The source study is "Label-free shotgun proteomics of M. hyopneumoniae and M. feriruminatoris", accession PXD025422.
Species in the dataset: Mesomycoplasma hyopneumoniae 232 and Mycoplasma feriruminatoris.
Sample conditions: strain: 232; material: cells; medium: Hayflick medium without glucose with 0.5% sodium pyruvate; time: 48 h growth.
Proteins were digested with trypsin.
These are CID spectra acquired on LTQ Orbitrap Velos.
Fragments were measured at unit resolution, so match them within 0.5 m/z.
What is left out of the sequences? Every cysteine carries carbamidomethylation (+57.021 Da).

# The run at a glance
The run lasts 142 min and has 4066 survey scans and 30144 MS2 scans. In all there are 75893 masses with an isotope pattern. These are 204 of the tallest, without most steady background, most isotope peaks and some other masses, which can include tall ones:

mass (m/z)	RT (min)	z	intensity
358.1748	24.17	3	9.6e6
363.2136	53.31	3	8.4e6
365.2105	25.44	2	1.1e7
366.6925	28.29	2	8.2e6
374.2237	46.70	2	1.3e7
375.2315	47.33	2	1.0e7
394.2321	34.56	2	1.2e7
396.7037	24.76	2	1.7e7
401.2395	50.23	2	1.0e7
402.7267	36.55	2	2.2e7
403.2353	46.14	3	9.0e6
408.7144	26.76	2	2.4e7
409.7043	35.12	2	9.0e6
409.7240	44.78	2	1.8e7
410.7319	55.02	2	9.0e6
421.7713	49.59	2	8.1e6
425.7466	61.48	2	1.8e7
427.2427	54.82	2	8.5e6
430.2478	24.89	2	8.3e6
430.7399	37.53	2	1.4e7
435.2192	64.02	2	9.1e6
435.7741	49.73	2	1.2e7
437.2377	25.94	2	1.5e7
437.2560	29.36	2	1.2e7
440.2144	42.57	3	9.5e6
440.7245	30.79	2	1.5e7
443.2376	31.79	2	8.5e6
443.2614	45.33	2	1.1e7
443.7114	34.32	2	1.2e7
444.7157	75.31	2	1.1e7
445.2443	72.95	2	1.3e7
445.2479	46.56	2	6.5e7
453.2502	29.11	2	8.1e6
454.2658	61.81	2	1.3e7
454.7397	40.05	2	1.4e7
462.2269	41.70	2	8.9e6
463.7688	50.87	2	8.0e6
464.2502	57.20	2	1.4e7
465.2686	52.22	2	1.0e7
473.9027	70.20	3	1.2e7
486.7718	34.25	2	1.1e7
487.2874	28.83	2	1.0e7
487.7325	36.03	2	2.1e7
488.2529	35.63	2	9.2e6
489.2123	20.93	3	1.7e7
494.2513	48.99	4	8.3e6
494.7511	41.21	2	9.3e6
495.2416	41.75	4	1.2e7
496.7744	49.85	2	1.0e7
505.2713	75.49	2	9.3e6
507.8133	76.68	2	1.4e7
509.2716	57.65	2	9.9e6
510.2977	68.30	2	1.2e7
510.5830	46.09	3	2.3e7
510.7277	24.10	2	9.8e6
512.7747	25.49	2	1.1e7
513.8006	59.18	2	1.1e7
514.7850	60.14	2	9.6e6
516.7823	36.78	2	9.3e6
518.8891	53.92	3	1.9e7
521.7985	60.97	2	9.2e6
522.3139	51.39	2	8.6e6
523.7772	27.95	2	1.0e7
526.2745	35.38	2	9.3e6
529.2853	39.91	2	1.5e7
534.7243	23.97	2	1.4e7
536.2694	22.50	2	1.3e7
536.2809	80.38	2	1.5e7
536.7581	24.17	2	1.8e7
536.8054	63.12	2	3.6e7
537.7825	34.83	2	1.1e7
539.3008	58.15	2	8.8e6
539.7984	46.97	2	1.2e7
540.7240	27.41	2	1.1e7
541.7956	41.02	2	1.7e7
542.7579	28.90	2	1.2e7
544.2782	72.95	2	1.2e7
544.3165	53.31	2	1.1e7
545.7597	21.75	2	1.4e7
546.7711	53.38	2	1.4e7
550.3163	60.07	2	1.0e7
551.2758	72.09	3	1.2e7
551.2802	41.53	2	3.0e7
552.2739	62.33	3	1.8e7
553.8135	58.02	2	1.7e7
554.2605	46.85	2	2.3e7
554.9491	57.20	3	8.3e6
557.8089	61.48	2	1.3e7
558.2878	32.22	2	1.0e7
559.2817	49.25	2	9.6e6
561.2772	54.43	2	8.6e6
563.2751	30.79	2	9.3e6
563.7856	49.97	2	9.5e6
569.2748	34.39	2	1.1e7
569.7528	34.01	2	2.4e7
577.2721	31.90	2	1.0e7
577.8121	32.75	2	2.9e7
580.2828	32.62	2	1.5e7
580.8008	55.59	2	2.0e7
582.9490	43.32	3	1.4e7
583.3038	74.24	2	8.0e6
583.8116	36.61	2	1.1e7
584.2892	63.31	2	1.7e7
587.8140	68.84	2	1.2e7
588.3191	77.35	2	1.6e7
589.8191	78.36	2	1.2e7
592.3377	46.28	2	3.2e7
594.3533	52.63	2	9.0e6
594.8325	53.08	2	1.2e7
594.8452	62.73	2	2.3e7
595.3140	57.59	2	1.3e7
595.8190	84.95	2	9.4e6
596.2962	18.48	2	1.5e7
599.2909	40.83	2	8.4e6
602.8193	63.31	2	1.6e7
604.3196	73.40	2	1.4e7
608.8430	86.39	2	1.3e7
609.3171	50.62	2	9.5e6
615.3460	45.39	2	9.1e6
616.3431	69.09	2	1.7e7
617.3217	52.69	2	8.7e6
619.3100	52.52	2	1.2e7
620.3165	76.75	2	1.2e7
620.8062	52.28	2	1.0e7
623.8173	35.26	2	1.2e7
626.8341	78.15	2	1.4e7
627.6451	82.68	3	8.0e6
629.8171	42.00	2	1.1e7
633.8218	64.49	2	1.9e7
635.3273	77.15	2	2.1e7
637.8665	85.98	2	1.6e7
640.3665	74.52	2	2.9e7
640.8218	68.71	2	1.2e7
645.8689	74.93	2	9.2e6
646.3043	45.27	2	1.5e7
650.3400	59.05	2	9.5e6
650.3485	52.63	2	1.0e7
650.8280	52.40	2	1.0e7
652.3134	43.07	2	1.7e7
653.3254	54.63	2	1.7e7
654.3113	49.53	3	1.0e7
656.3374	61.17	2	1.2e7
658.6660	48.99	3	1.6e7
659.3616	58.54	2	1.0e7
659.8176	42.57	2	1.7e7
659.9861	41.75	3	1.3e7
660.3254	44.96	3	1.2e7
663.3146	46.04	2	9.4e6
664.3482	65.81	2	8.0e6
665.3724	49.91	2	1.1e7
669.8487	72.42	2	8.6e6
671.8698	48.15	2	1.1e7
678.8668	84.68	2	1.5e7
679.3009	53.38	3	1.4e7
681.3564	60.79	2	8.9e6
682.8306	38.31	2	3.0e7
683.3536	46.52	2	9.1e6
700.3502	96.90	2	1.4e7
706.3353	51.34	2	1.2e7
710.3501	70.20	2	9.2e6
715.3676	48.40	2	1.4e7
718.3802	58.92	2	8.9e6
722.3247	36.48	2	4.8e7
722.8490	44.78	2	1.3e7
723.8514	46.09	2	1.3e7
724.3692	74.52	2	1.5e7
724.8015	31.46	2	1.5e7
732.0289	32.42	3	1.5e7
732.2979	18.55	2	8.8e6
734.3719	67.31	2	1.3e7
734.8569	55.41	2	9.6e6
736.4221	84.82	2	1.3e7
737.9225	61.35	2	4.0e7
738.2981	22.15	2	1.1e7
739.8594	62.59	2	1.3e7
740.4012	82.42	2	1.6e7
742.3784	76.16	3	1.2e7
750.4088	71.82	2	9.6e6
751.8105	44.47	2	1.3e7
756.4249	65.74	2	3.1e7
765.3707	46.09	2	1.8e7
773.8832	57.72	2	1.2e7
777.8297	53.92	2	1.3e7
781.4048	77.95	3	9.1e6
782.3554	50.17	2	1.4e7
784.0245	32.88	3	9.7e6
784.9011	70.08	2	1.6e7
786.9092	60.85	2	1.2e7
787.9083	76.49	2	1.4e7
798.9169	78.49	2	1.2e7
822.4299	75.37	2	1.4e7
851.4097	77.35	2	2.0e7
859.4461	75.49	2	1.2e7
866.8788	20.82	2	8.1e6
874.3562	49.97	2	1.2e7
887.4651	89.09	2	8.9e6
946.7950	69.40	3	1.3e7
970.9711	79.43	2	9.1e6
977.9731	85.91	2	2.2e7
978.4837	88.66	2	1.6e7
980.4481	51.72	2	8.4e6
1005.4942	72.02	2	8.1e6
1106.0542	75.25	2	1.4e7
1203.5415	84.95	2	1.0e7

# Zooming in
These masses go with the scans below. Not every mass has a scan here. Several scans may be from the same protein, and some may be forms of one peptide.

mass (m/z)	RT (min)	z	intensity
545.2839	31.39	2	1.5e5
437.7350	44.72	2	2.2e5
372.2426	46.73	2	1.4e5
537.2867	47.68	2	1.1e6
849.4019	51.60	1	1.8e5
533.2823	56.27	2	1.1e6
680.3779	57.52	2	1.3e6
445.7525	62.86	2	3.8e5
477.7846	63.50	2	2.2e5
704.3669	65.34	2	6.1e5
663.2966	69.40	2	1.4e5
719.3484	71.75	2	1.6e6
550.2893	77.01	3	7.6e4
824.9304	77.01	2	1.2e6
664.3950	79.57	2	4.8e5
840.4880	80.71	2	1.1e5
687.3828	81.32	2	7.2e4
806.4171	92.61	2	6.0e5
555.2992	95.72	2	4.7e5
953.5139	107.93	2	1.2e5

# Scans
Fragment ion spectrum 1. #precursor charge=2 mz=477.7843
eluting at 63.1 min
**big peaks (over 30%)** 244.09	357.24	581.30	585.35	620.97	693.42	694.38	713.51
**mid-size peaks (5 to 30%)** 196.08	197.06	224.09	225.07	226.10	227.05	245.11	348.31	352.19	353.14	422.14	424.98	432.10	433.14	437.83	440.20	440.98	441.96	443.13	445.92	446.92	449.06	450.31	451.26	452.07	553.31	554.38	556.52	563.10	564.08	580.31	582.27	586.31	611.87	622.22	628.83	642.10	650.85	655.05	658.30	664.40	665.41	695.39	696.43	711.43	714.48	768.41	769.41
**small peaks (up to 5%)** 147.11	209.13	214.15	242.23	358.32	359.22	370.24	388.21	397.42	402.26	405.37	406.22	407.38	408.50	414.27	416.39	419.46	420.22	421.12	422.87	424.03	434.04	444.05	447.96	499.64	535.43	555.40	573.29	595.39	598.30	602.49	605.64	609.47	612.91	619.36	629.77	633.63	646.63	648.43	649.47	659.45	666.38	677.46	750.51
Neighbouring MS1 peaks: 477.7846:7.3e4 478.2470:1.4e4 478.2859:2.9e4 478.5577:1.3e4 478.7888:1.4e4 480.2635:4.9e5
Matches:
1. QIQDLIPK | fairly confident
Ion assignments: 147.11 = y_1 | 244.09 = y_2 | 357.24 = y_3 | 585.35 = y_5 | 713.51 = y_6 | 242.23 = b_2 | 370.24 = b_3 | 598.30 = b_5 | 711.43 = b_6 | 226.10 = y_2-H2O | 348.31 = y_6-H2O 2+ | 224.09 = b_2-H2O | 352.19 = b_3-H2O | 353.14 = b_3-NH3 | 580.31 = b_5-H2O | 581.30 = b_5-NH3 | 693.42 = b_6-H2O | 214.15 = a_2 | 358.32 = y_3 iso1 | 582.27 = b_5-NH3 iso1 | 586.31 = y_5 iso1 | 694.38 = b_6-H2O iso1 | 714.48 = y_6 iso1

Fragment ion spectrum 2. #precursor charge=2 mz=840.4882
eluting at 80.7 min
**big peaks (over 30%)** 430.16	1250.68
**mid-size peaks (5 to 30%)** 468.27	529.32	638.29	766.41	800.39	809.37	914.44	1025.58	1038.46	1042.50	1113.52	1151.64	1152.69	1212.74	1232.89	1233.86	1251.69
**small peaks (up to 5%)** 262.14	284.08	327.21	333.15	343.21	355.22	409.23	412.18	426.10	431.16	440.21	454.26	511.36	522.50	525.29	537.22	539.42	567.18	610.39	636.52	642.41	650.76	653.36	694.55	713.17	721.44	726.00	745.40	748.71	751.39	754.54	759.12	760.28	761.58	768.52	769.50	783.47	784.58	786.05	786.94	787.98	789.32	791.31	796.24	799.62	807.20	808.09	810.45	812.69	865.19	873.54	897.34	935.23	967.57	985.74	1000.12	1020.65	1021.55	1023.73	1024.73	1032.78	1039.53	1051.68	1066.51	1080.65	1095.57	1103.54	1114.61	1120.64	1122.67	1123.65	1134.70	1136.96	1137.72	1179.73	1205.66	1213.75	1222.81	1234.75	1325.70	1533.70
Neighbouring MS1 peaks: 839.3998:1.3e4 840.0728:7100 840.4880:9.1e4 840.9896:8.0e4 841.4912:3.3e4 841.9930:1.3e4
Matches:
1. IGLAIVAQSNALVPADK | confident
Ion assignments: 262.14 = y_2 | 333.15 = y_3 | 430.16 = y_4 | 529.32 = y_5 | 642.41 = y_6 | 914.44 = y_9 | 1042.50 = y_10 | 1113.52 = y_11 | 1212.74 = y_12 | 1325.70 = y_13 | 284.08 = b_3 | 355.22 = b_4 | 468.27 = b_5 | 567.18 = b_6 | 638.29 = b_7 | 766.41 = b_8 | 967.57 = b_10 | 1038.46 = b_11 | 1151.64 = b_12 | 1250.68 = b_13 | 412.18 = y_4-H2O | 809.37 = y_8-H2O | 327.21 = a_4 | 440.21 = a_5 | 539.42 = a_6 | 431.16 = y_4 iso1 | 1039.53 = b_11 iso1 | 1114.61 = y_11 iso1 | 1152.69 = b_12 iso1 | 1213.75 = y_12 iso1 | 1251.69 = b_13 iso1

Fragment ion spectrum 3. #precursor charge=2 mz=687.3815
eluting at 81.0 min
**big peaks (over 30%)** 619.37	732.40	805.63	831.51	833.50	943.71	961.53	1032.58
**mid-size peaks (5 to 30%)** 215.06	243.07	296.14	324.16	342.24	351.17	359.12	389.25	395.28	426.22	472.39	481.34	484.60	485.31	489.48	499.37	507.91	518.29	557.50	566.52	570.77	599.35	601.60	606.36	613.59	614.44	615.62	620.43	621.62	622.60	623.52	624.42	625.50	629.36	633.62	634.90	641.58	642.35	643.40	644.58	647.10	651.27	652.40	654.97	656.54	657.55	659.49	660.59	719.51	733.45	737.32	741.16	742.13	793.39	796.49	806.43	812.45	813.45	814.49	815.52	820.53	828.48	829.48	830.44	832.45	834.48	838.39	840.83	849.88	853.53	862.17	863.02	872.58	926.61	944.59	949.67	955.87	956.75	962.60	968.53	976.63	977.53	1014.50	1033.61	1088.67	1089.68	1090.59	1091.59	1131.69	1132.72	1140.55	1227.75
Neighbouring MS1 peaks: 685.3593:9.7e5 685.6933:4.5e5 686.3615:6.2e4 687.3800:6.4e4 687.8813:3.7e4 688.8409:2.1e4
Matches:
1. ELVAQTLTELEK | confident
Ion assignments: 389.25 = y_3 | 518.29 = y_4 | 619.37 = y_5 | 732.40 = y_6 | 833.50 = y_7 | 961.53 = y_8 | 481.34 = y_8 2+ | 1032.58 = y_9 | 1131.69 = y_10 | 566.52 = y_10 2+ | 243.07 = b_2 | 342.24 = b_3 | 642.35 = b_6 | 324.16 = b_3-H2O | 395.28 = b_4-H2O | 624.42 = b_6-H2O | 838.39 = b_8-H2O | 968.53 = b_9-NH3 | 215.06 = a_2 | 1227.75 = b_11 or y_11-NH3 | 620.43 = y_5 iso1 | 625.50 = b_6-H2O iso1 | 643.40 = b_6 iso1 | 733.45 = y_6 iso1 | 834.48 = y_7 iso1 | 962.60 = y_8 iso1 | 1033.61 = y_9 iso1 | 1132.72 = y_10 iso1

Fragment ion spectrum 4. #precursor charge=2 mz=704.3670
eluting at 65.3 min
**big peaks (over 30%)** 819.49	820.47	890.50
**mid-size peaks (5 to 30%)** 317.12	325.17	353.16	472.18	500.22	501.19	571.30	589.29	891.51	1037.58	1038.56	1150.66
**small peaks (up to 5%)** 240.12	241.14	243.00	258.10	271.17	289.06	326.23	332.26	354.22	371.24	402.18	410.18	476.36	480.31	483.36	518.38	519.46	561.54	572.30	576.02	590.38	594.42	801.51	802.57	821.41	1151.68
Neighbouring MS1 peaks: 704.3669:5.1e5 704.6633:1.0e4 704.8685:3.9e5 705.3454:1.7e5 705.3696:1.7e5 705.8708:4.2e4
Matches:
1. EQIFAPQNGYIK | confident
Ion assignments: 480.31 = y_4 | 594.42 = y_5 | 819.49 = y_7 | 890.50 = y_8 | 1037.58 = y_9 | 1150.66 = y_10 | 576.02 = y_10 2+ | 258.10 = b_2 | 371.24 = b_3 | 589.29 = b_5 | 802.57 = y_7-NH3 | 240.12 = b_2-H2O | 353.16 = b_3-H2O | 500.22 = b_4-H2O | 571.30 = b_5-H2O | 590.38 = b_5 iso1 | 820.47 = y_7 iso1 | 891.51 = y_8 iso1 | 1038.56 = y_9 iso1 | 1151.68 = y_10 iso1

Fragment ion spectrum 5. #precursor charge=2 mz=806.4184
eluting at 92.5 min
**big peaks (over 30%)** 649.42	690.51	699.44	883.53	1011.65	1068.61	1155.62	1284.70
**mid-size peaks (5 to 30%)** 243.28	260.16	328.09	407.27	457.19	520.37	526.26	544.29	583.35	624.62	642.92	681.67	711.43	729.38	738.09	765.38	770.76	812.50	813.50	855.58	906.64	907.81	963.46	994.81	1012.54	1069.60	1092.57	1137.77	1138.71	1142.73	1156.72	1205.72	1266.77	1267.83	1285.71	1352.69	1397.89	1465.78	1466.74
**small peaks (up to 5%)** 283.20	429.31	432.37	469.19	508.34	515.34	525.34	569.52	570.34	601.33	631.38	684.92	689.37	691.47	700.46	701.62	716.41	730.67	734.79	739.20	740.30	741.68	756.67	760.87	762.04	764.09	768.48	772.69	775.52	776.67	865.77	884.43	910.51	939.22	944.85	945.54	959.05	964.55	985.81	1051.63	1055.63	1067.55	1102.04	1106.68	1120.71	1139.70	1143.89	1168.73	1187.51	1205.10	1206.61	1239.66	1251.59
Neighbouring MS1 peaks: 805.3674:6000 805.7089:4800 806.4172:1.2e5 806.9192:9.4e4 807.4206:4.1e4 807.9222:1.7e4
Matches:
1. DVIESGQAYELFLK | confident
Ion assignments: 260.16 = y_2 | 407.27 = y_3 | 520.37 = y_4 | 649.42 = y_5 | 812.50 = y_6 | 883.53 = y_7 | 1011.65 = y_8 | 1068.61 = y_9 | 1155.62 = y_10 | 1284.70 = y_11 | 642.92 = y_11 2+ | 699.44 = y_12 2+ | 328.09 = b_3 | 457.19 = b_4 | 544.29 = b_5 | 601.33 = b_6 | 729.38 = b_7 | 963.46 = b_9 | 1092.57 = b_10 | 1205.72 = b_11 | 1352.69 = b_12 | 1465.78 = b_13 | 243.28 = y_2-NH3 | 631.38 = y_5-H2O | 1051.63 = y_9-NH3 | 690.51 = y_12-H2O 2+ | 526.26 = b_5-H2O | 583.35 = b_6-H2O | 711.43 = b_7-H2O | 945.54 = b_9-H2O | 1187.51 = b_11-H2O | 429.31 = a_4 | 813.50 = y_6 iso1 | 884.43 = y_7 iso1 | 964.55 = b_9 iso1 | 1012.54 = y_8 iso1 | 1069.60 = y_9 iso1 | 1156.72 = y_10 iso1 | 1206.61 = b_11 iso1 | 1285.71 = y_11 iso1 | 1466.74 = b_13 iso1

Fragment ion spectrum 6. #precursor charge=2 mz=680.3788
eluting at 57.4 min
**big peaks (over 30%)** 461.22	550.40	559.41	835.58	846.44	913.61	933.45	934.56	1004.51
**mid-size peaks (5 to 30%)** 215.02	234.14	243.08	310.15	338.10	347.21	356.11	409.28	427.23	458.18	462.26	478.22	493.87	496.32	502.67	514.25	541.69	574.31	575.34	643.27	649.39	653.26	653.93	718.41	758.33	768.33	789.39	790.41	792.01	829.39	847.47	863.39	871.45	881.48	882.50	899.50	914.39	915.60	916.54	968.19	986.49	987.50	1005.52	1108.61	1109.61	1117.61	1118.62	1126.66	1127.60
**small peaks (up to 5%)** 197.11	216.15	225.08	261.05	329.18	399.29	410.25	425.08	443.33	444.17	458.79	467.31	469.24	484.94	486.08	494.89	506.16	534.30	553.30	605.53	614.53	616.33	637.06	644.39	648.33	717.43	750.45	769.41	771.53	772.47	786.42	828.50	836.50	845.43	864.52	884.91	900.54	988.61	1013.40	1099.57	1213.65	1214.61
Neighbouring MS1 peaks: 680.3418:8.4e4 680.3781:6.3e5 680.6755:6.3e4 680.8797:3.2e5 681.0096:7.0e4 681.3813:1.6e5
Matches:
1. EIIASGNTINLSK | confident
Ion assignments: 234.14 = y_2 | 347.21 = y_3 | 461.22 = y_4 | 574.31 = y_5 | 789.39 = y_7 | 846.44 = y_8 | 933.45 = y_9 | 1004.51 = y_10 | 1117.61 = y_11 | 559.41 = y_11 2+ | 243.08 = b_2 | 356.11 = b_3 | 427.23 = b_4 | 514.25 = b_5 | 786.42 = b_8 | 899.50 = b_9 | 1013.40 = b_10 | 1126.66 = b_11 | 444.17 = y_4-NH3 | 772.47 = y_7-NH3 | 828.50 = y_8-H2O | 829.39 = y_8-NH3 | 986.49 = y_10-H2O | 493.87 = y_10-H2O 2+ | 1099.57 = y_11-H2O | 550.40 = y_11-H2O 2+ | 225.08 = b_2-H2O | 409.28 = b_4-H2O | 496.32 = b_5-H2O | 553.30 = b_6-H2O | 768.33 = b_8-H2O | 881.48 = b_9-H2O | 882.50 = b_9-NH3 | 1108.61 = b_11-H2O | 215.02 = a_2 | 399.29 = a_4 | 758.33 = a_8 | 871.45 = a_9 | 338.10 = b_3-H2O or y_6 2+ | 410.25 = b_4-H2O iso1 | 462.26 = y_4 iso1 | 575.34 = y_5 iso1 | 790.41 = y_7 iso1 | 847.47 = y_8 iso1 | 900.54 = b_9 iso1 | 934.56 = y_9 iso1 | 1005.52 = y_10 iso1 | 1118.62 = y_11 iso1 | 1127.60 = b_11 iso1

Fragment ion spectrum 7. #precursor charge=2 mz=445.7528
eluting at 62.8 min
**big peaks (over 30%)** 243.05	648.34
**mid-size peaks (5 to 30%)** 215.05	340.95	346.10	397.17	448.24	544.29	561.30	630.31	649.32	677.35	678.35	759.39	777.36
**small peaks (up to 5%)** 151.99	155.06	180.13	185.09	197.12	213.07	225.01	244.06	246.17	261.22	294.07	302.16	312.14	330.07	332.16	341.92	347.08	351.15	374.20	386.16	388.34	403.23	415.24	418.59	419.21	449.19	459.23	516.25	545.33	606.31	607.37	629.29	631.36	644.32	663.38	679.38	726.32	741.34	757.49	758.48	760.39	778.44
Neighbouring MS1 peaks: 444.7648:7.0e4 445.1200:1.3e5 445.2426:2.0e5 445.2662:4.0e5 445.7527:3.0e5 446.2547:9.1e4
Matches:
1. LESIPGFK | confident
Ion assignments: 294.07 = y_2 | 351.15 = y_3 | 448.24 = y_4 | 561.30 = y_5 | 648.34 = y_6 | 777.36 = y_7 | 243.05 = b_2 | 330.07 = b_3 | 544.29 = y_5-NH3 | 630.31 = y_6-H2O | 759.39 = y_7-H2O | 312.14 = b_3-H2O | 215.05 = a_2 | 449.19 = y_4 iso1 | 545.33 = y_5-NH3 iso1 | 649.32 = y_6 iso1 | 778.44 = y_7 iso1

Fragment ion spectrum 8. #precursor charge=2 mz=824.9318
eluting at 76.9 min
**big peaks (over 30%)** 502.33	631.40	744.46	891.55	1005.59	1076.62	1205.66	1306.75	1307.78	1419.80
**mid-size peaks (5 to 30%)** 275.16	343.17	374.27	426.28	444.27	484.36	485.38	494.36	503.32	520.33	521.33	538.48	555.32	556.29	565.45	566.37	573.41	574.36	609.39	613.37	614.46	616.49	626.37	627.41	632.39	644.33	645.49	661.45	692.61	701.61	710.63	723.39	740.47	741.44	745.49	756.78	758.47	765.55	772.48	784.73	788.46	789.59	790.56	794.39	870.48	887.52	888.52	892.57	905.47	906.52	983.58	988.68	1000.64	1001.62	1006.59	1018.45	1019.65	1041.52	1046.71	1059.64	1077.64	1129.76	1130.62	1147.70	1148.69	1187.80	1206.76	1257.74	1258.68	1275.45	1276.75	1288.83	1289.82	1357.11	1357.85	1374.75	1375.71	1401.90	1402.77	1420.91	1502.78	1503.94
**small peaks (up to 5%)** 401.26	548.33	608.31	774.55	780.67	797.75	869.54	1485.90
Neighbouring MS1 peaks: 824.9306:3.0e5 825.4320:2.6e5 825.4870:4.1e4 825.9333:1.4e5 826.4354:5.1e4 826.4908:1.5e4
Matches:
1. TQLTEANFLEQVQK | confident
Ion assignments: 275.16 = y_2 | 374.27 = y_3 | 502.33 = y_4 | 631.40 = y_5 | 744.46 = y_6 | 891.55 = y_7 | 1005.59 = y_8 | 1076.62 = y_9 | 1205.66 = y_10 | 1306.75 = y_11 | 1419.80 = y_12 | 710.63 = y_12 2+ | 774.55 = y_13 2+ | 343.17 = b_3 | 444.27 = b_4 | 573.41 = b_5 | 644.33 = b_6 | 758.47 = b_7 | 905.47 = b_8 | 1018.45 = b_9 | 1147.70 = b_10 | 1374.75 = b_12 | 1502.78 = b_13 | 484.36 = y_4-H2O | 485.38 = y_4-NH3 | 613.37 = y_5-H2O | 1059.64 = y_9-NH3 | 1187.80 = y_10-H2O | 1288.83 = y_11-H2O | 701.61 = y_12-H2O 2+ | 426.28 = b_4-H2O | 555.32 = b_5-H2O | 626.37 = b_6-H2O | 740.47 = b_7-H2O | 741.44 = b_7-NH3 | 887.52 = b_8-H2O | 1000.64 = b_9-H2O | 1001.62 = b_9-NH3 | 1257.74 = b_11-H2O | 1258.68 = b_11-NH3 | 1357.85 = b_12-NH3 | 1485.90 = b_13-NH3 | 616.49 = a_6 | 632.39 = y_5 iso1 | 645.49 = b_6 iso1 | 745.49 = y_6 iso1 | 892.57 = y_7 iso1 | 906.52 = b_8 iso1 | 1006.59 = y_8 iso1 | 1077.64 = y_9 iso1 | 1148.69 = b_10 iso1 | 1206.76 = y_10 iso1 | 1289.82 = y_11-H2O iso1 | 1307.78 = y_11 iso1 | 1375.71 = b_12 iso1 | 1420.91 = y_12 iso1 | 1503.94 = b_13 iso1

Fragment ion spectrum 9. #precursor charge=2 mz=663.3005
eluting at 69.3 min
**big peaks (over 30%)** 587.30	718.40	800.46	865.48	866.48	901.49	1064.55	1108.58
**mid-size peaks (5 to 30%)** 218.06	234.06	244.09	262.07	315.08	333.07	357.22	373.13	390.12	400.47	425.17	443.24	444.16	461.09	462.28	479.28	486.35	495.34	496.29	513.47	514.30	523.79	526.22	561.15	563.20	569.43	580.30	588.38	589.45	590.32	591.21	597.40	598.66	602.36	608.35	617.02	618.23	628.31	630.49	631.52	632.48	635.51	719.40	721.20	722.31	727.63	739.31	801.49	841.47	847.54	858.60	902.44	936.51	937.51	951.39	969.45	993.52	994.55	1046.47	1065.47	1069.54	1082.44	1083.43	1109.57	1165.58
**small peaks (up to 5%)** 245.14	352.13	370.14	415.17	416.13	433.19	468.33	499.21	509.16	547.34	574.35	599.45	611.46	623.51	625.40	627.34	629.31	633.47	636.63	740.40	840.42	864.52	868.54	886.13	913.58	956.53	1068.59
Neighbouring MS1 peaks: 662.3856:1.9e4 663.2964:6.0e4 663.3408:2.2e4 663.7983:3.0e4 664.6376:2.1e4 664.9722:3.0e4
Matches:
1. CGN[Deamidated]GAFMTELPK | confident
Ion assignments: 244.09 = y_2 | 357.22 = y_3 | 486.35 = y_4 | 587.30 = y_5 | 718.40 = y_6 | 865.48 = y_7 | 936.51 = y_8 | 993.52 = y_9 | 1108.58 = y_10 | 1165.58 = y_11 | 218.06 = b_2 | 333.07 = b_3 | 390.12 = b_4 | 461.09 = b_5 | 608.35 = b_6 | 739.31 = b_7 | 840.42 = b_8 | 969.45 = b_9 | 1082.44 = b_10 | 468.33 = y_4-H2O | 569.43 = y_5-H2O | 847.54 = y_7-H2O | 315.08 = b_3-H2O | 373.13 = b_4-NH3 | 443.24 = b_5-H2O | 444.16 = b_5-NH3 | 721.20 = b_7-H2O | 951.39 = b_9-H2O | 588.38 = y_5 iso1 | 719.40 = y_6 iso1 | 866.48 = y_7 iso1 | 937.51 = y_8 iso1 | 994.55 = y_9 iso1 | 1083.43 = b_10 iso1 | 1109.57 = y_10 iso1

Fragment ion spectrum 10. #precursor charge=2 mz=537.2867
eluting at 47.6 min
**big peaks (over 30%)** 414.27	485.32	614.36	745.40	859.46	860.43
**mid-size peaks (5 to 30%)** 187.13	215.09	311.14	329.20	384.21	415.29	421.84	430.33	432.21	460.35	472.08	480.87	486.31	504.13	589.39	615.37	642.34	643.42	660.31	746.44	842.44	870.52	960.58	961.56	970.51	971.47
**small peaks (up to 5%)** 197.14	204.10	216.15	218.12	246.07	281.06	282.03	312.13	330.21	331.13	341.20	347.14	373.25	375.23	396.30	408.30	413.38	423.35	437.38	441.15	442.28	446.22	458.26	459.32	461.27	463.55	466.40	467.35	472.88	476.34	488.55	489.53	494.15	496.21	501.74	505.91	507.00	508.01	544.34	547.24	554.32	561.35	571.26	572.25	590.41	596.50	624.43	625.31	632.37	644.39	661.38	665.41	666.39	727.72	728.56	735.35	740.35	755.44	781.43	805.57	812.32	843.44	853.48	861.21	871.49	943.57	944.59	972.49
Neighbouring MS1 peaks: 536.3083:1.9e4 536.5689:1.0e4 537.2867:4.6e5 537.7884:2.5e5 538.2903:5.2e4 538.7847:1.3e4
Matches:
1. ITNMEAPLGK | confident
Ion assignments: 204.10 = y_2 | 414.27 = y_4 | 485.32 = y_5 | 614.36 = y_6 | 745.40 = y_7 | 373.25 = y_7 2+ | 859.46 = y_8 | 430.33 = y_8 2+ | 960.58 = y_9 | 480.87 = y_9 2+ | 215.09 = b_2 | 329.20 = b_3 | 460.35 = b_4 | 589.39 = b_5 | 660.31 = b_6 | 870.52 = b_8 | 396.30 = y_4-H2O | 467.35 = y_5-H2O | 943.57 = y_9-NH3 | 311.14 = b_3-H2O | 571.26 = b_5-H2O | 572.25 = b_5-NH3 | 642.34 = b_6-H2O | 432.21 = a_4 | 187.13 = a_2 or y_2-NH3 | 415.29 = y_4 iso1 | 461.27 = b_4 iso1 | 486.31 = y_5 iso1 | 590.41 = b_5 iso1 | 615.37 = y_6 iso1 | 661.38 = b_6 iso1 | 746.44 = y_7 iso1 | 860.43 = y_8 iso1 | 871.49 = b_8 iso1 | 944.59 = y_9-NH3 iso1 | 961.56 = y_9 iso1

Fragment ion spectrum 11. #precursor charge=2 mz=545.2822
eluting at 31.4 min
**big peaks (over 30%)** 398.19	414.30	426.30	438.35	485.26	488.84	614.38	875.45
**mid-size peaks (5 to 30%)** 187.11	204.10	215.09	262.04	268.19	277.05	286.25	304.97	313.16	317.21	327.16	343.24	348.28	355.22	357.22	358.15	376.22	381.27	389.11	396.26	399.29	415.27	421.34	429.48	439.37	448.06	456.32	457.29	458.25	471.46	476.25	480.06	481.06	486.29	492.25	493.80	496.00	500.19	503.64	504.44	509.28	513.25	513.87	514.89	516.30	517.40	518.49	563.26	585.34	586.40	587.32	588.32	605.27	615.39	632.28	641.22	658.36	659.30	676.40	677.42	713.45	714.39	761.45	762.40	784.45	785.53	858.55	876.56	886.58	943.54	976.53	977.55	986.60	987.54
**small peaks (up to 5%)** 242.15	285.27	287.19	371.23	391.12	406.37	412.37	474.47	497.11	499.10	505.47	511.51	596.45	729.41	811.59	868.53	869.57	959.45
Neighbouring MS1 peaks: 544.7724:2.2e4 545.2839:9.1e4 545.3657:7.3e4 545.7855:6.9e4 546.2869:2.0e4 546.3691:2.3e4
Against scan 10, the neutral mass is about 15.99 Da heavier. Recurring here: that scan's b_2, y_2, y_4, y_5 and y_6. Shifted by that mass: scan 10's b_4 to 476.25, b_5 to 605.27, b_6 to 676.40, b_8 to 886.58, y_7 to 761.45.
Matches:
1. ITNM[Oxidation]EAPLGK | confident
Ion assignments: 204.10 = y_2 | 317.21 = y_3 | 414.30 = y_4 | 485.26 = y_5 | 614.38 = y_6 | 761.45 = y_7 | 381.27 = y_7 2+ | 875.45 = y_8 | 438.35 = y_8 2+ | 976.53 = y_9 | 488.84 = y_9 2+ | 215.09 = b_2 | 476.25 = b_4 | 605.27 = b_5 | 676.40 = b_6 | 886.58 = b_8 | 943.54 = b_9 | 396.26 = y_4-H2O | 596.45 = y_6-H2O | 959.45 = y_9-NH3 | 588.32 = b_5-NH3 | 658.36 = b_6-H2O | 659.30 = b_6-NH3 | 868.53 = b_8-H2O | 187.11 = a_2 or y_2-NH3 | 415.27 = y_4 iso1 | 486.29 = y_5 iso1 | 615.39 = y_6 iso1 | 677.42 = b_6 iso1 | 762.40 = y_7 iso1 | 876.56 = y_8 iso1 | 977.55 = y_9 iso1

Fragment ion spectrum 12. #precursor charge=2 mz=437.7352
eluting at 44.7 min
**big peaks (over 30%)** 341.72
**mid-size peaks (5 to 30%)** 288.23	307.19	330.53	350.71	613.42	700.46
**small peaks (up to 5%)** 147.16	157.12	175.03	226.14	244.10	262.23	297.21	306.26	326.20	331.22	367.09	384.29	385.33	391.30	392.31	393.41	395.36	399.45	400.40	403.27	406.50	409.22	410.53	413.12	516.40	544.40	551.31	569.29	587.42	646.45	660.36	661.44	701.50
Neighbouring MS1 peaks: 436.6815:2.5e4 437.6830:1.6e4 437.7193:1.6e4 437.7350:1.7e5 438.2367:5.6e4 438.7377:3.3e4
Matches:
1. SSSPIDLR | confident
Ion assignments: 288.23 = y_2 | 403.27 = y_3 | 516.40 = y_4 | 613.42 = y_5 | 307.19 = y_5 2+ | 700.46 = y_6 | 350.71 = y_6 2+ | 341.72 = y_6-H2O 2+ | 244.10 = b_3-H2O | 569.29 = b_6-H2O | 701.50 = y_6 iso1

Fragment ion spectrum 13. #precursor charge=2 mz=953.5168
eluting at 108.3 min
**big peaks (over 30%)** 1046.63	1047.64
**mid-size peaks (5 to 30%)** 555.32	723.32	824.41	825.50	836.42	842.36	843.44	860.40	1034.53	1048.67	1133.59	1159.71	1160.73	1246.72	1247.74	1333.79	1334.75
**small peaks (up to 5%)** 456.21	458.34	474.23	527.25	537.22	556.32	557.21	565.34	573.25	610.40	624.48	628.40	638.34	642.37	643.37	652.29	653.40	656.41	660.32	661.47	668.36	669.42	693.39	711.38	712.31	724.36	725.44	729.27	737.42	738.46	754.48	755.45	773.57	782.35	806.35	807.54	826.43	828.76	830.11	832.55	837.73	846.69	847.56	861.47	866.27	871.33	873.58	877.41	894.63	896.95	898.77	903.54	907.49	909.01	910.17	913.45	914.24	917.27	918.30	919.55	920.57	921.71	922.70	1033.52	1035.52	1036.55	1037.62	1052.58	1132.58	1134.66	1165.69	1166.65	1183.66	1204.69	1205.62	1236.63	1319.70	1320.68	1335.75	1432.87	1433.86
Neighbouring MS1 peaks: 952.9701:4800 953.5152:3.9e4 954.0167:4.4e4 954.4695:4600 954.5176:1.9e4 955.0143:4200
Matches:
1. DVTGTVSSIPLIASSIMSK | confident
Ion assignments: 652.29 = y_6 | 723.32 = y_7 | 836.42 = y_8 | 1046.63 = y_10 | 1159.71 = y_11 | 1246.72 = y_12 | 1333.79 = y_13 | 1432.87 = y_14 | 573.25 = b_6 | 660.32 = b_7 | 860.40 = b_9 | 456.21 = b_5-H2O | 555.32 = b_6-H2O | 642.37 = b_7-H2O | 729.27 = b_8-H2O | 842.36 = b_9-H2O | 556.32 = b_6-H2O iso1 | 643.37 = b_7-H2O iso1 | 653.40 = y_6 iso1 | 724.36 = y_7 iso1 | 843.44 = b_9-H2O iso1 | 861.47 = b_9 iso1 | 1047.64 = y_10 iso1 | 1160.73 = y_11 iso1 | 1247.74 = y_12 iso1 | 1334.75 = y_13 iso1 | 1433.86 = y_14 iso1

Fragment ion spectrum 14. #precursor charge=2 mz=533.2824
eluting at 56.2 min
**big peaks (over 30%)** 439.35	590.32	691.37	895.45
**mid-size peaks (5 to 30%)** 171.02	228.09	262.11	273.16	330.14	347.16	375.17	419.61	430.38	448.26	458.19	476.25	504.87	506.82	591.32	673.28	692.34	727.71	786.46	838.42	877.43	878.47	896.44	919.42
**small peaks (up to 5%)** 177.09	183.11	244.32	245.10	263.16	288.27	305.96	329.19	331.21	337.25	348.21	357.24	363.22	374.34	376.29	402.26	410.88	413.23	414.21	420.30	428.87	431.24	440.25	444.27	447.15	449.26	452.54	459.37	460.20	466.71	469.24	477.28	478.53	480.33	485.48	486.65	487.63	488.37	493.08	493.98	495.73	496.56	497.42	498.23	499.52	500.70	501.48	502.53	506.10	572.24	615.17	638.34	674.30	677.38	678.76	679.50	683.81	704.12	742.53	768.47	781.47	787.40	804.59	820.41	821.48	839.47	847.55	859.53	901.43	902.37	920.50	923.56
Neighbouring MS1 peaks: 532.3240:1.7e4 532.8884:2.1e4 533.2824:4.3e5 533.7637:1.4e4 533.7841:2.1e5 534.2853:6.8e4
Matches:
1. GLGFTGGTIDK | confident
Ion assignments: 262.11 = y_2 | 590.32 = y_6 | 691.37 = y_7 | 838.42 = y_8 | 895.45 = y_9 | 171.02 = b_2 | 228.09 = b_3 | 919.42 = b_10 | 245.10 = y_2-NH3 | 877.43 = y_9-H2O | 439.35 = y_9-H2O 2+ | 458.19 = b_5-H2O | 786.46 = b_9-H2O | 901.43 = b_10-H2O | 347.16 = a_4 | 375.17 = y_3 or b_4 | 448.26 = y_9 2+ or a_5 | 476.25 = y_4 or b_5 | 459.37 = b_5-H2O iso1 | 591.32 = y_6 iso1 | 692.34 = y_7 iso1 | 787.40 = b_9-H2O iso1 | 839.47 = y_8 iso1 | 896.44 = y_9 iso1 | 902.37 = b_10-H2O iso1 | 920.50 = b_10 iso1

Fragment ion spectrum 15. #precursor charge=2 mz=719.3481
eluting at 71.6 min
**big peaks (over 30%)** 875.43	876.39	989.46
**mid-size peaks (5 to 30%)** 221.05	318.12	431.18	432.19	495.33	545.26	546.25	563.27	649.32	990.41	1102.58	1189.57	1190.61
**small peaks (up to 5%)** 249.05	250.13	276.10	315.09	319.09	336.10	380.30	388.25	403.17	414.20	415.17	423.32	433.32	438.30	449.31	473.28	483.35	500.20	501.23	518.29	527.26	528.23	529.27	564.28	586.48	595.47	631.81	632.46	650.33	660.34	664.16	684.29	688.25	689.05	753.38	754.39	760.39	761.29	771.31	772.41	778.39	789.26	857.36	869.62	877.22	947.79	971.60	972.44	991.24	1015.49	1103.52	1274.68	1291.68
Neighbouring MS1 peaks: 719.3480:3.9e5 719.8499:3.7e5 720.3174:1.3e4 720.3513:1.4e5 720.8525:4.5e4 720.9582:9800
Matches:
1. TFSINPEPEFEK | confident
Ion assignments: 423.32 = y_3 | 649.32 = y_5 | 778.39 = y_6 | 875.43 = y_7 | 438.30 = y_7 2+ | 989.46 = y_8 | 495.33 = y_8 2+ | 1102.58 = y_9 | 1189.57 = y_10 | 595.47 = y_10 2+ | 249.05 = b_2 | 336.10 = b_3 | 563.27 = b_5 | 660.34 = b_6 | 789.26 = b_7 | 1015.49 = b_9 | 857.36 = y_7-H2O | 586.48 = y_10-H2O 2+ | 318.12 = b_3-H2O | 431.18 = b_4-H2O | 545.26 = b_5-H2O | 772.41 = b_7-NH3 | 221.05 = a_2 | 564.28 = b_5 iso1 | 650.33 = y_5 iso1 | 876.39 = y_7 iso1 | 990.41 = y_8 iso1 | 1103.52 = y_9 iso1 | 1190.61 = y_10 iso1

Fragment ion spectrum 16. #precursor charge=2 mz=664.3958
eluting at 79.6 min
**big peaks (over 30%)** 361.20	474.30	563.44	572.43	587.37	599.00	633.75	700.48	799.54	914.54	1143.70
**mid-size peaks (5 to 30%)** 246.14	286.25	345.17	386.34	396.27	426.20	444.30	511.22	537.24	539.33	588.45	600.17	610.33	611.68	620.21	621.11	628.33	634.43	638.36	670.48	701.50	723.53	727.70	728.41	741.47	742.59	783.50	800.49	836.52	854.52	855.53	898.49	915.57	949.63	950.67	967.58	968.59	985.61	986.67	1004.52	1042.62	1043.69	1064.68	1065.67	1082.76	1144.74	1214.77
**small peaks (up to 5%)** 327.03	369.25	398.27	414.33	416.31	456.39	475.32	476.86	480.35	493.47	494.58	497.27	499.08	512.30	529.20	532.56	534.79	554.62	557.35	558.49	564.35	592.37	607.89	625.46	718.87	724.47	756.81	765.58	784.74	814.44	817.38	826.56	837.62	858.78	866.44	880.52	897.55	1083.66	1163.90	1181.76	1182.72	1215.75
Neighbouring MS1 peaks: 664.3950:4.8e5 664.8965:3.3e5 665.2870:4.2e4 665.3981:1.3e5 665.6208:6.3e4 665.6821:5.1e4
Matches:
1. IATGADVILIDVK | confident
Ion assignments: 246.14 = y_2 | 361.20 = y_3 | 474.30 = y_4 | 587.37 = y_5 | 700.48 = y_6 | 799.54 = y_7 | 914.54 = y_8 | 985.61 = y_9 | 1042.62 = y_10 | 1143.70 = y_11 | 572.43 = y_11 2+ | 1214.77 = y_12 | 607.89 = y_12 2+ | 286.25 = b_3 | 414.33 = b_5 | 529.20 = b_6 | 628.33 = b_7 | 741.47 = b_8 | 854.52 = b_9 | 967.58 = b_10 | 1082.76 = b_11 | 1181.76 = b_12 | 897.55 = y_8-NH3 | 563.44 = y_11-H2O 2+ | 599.00 = y_12-H2O 2+ | 396.27 = b_5-H2O | 511.22 = b_6-H2O | 610.33 = b_7-H2O | 836.52 = b_9-H2O | 949.63 = b_10-H2O | 1064.68 = b_11-H2O | 386.34 = a_5 | 475.32 = y_4 iso1 | 588.45 = y_5 iso1 | 701.50 = y_6 iso1 | 742.59 = b_8 iso1 | 800.49 = y_7 iso1 | 837.62 = b_9-H2O iso1 | 855.53 = b_9 iso1 | 915.57 = y_8 iso1 | 950.67 = b_10-H2O iso1 | 986.67 = y_9 iso1 | 1043.69 = y_10 iso1 | 1065.67 = b_11-H2O iso1 | 1083.66 = b_11 iso1 | 1144.74 = y_11 iso1 | 1182.72 = b_12 iso1 | 1215.75 = y_12 iso1

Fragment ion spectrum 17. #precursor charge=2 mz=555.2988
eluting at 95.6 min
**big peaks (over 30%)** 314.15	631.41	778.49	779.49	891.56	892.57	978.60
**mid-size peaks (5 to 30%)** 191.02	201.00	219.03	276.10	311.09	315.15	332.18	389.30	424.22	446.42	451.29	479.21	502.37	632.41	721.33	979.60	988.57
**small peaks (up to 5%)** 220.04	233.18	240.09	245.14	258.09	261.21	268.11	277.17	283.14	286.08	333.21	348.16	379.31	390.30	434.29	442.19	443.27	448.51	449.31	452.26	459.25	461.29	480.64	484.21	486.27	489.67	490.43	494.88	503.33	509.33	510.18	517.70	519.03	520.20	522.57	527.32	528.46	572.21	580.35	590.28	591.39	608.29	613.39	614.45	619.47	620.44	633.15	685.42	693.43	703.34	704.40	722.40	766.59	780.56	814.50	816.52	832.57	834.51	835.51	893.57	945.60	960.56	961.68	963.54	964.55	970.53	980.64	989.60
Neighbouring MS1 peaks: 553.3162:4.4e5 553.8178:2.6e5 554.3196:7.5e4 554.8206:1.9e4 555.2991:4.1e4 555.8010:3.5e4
Matches:
1. MSLFEIIEK | confident
Ion assignments: 276.10 = y_2 | 389.30 = y_3 | 502.37 = y_4 | 631.41 = y_5 | 778.49 = y_6 | 891.56 = y_7 | 446.42 = y_7 2+ | 978.60 = y_8 | 219.03 = b_2 | 332.18 = b_3 | 479.21 = b_4 | 608.29 = b_5 | 721.33 = b_6 | 834.51 = b_7 | 963.54 = b_8 | 258.09 = y_2-H2O | 613.39 = y_5-H2O | 960.56 = y_8-H2O | 314.15 = b_3-H2O | 461.29 = b_4-H2O | 590.28 = b_5-H2O | 703.34 = b_6-H2O | 191.02 = a_2 | 451.29 = a_4 | 390.30 = y_3 iso1 | 503.33 = y_4 iso1 | 591.39 = b_5-H2O iso1 | 614.45 = y_5-H2O iso1 | 632.41 = y_5 iso1 | 704.40 = b_6-H2O iso1 | 722.40 = b_6 iso1 | 779.49 = y_6 iso1 | 835.51 = b_7 iso1 | 892.57 = y_7 iso1 | 961.68 = y_8-H2O iso1 | 964.55 = b_8 iso1 | 979.60 = y_8 iso1

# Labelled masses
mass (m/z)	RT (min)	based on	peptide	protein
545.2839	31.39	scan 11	ITNM[Oxidation]EAPLGK	deoA
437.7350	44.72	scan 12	SSSPIDLR	deoA
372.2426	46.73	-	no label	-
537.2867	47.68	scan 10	ITNMEAPLGK	deoA
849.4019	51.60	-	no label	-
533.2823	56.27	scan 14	GLGFTGGTIDK	deoA
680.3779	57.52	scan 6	EIIASGNTINLSK	deoA
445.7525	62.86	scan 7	LESIPGFK	deoA
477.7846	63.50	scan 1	QIQDLIPK	deoA
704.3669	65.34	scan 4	EQIFAPQNGYIK	deoA
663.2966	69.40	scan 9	CGN[Deamidated]GAFMTELPK	deoA
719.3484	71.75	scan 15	TFSINPEPEFEK	deoA
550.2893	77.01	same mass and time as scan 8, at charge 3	TQLTEANFLEQVQK	deoA
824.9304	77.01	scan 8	TQLTEANFLEQVQK	deoA
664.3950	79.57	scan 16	IATGADVILIDVK	deoA
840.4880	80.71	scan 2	IGLAIVAQSNALVPADK	deoA
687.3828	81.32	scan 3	ELVAQTLTELEK	deoA
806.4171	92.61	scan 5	DVIESGQAYELFLK	deoA
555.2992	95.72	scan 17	MSLFEIIEK	deoA
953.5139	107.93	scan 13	DVTGTVSSIPLIASSIMSK	deoA

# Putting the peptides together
- Scans 1, 2, 3, 4, 5, 6, 7, 8, 9, 10, 11, 12, 13, 14, 15, 16 and 17: 16 peptides of Pyrimidine-nucleoside phosphorylase (deoA, Q601A4, Mesomycoplasma hyopneumoniae). These scans cover residues 1-9, 61-73, 113-162, 169-187, 189-213, 236-245, 273-284, 296-309, 333-344 and 396-423 of its 427 residues.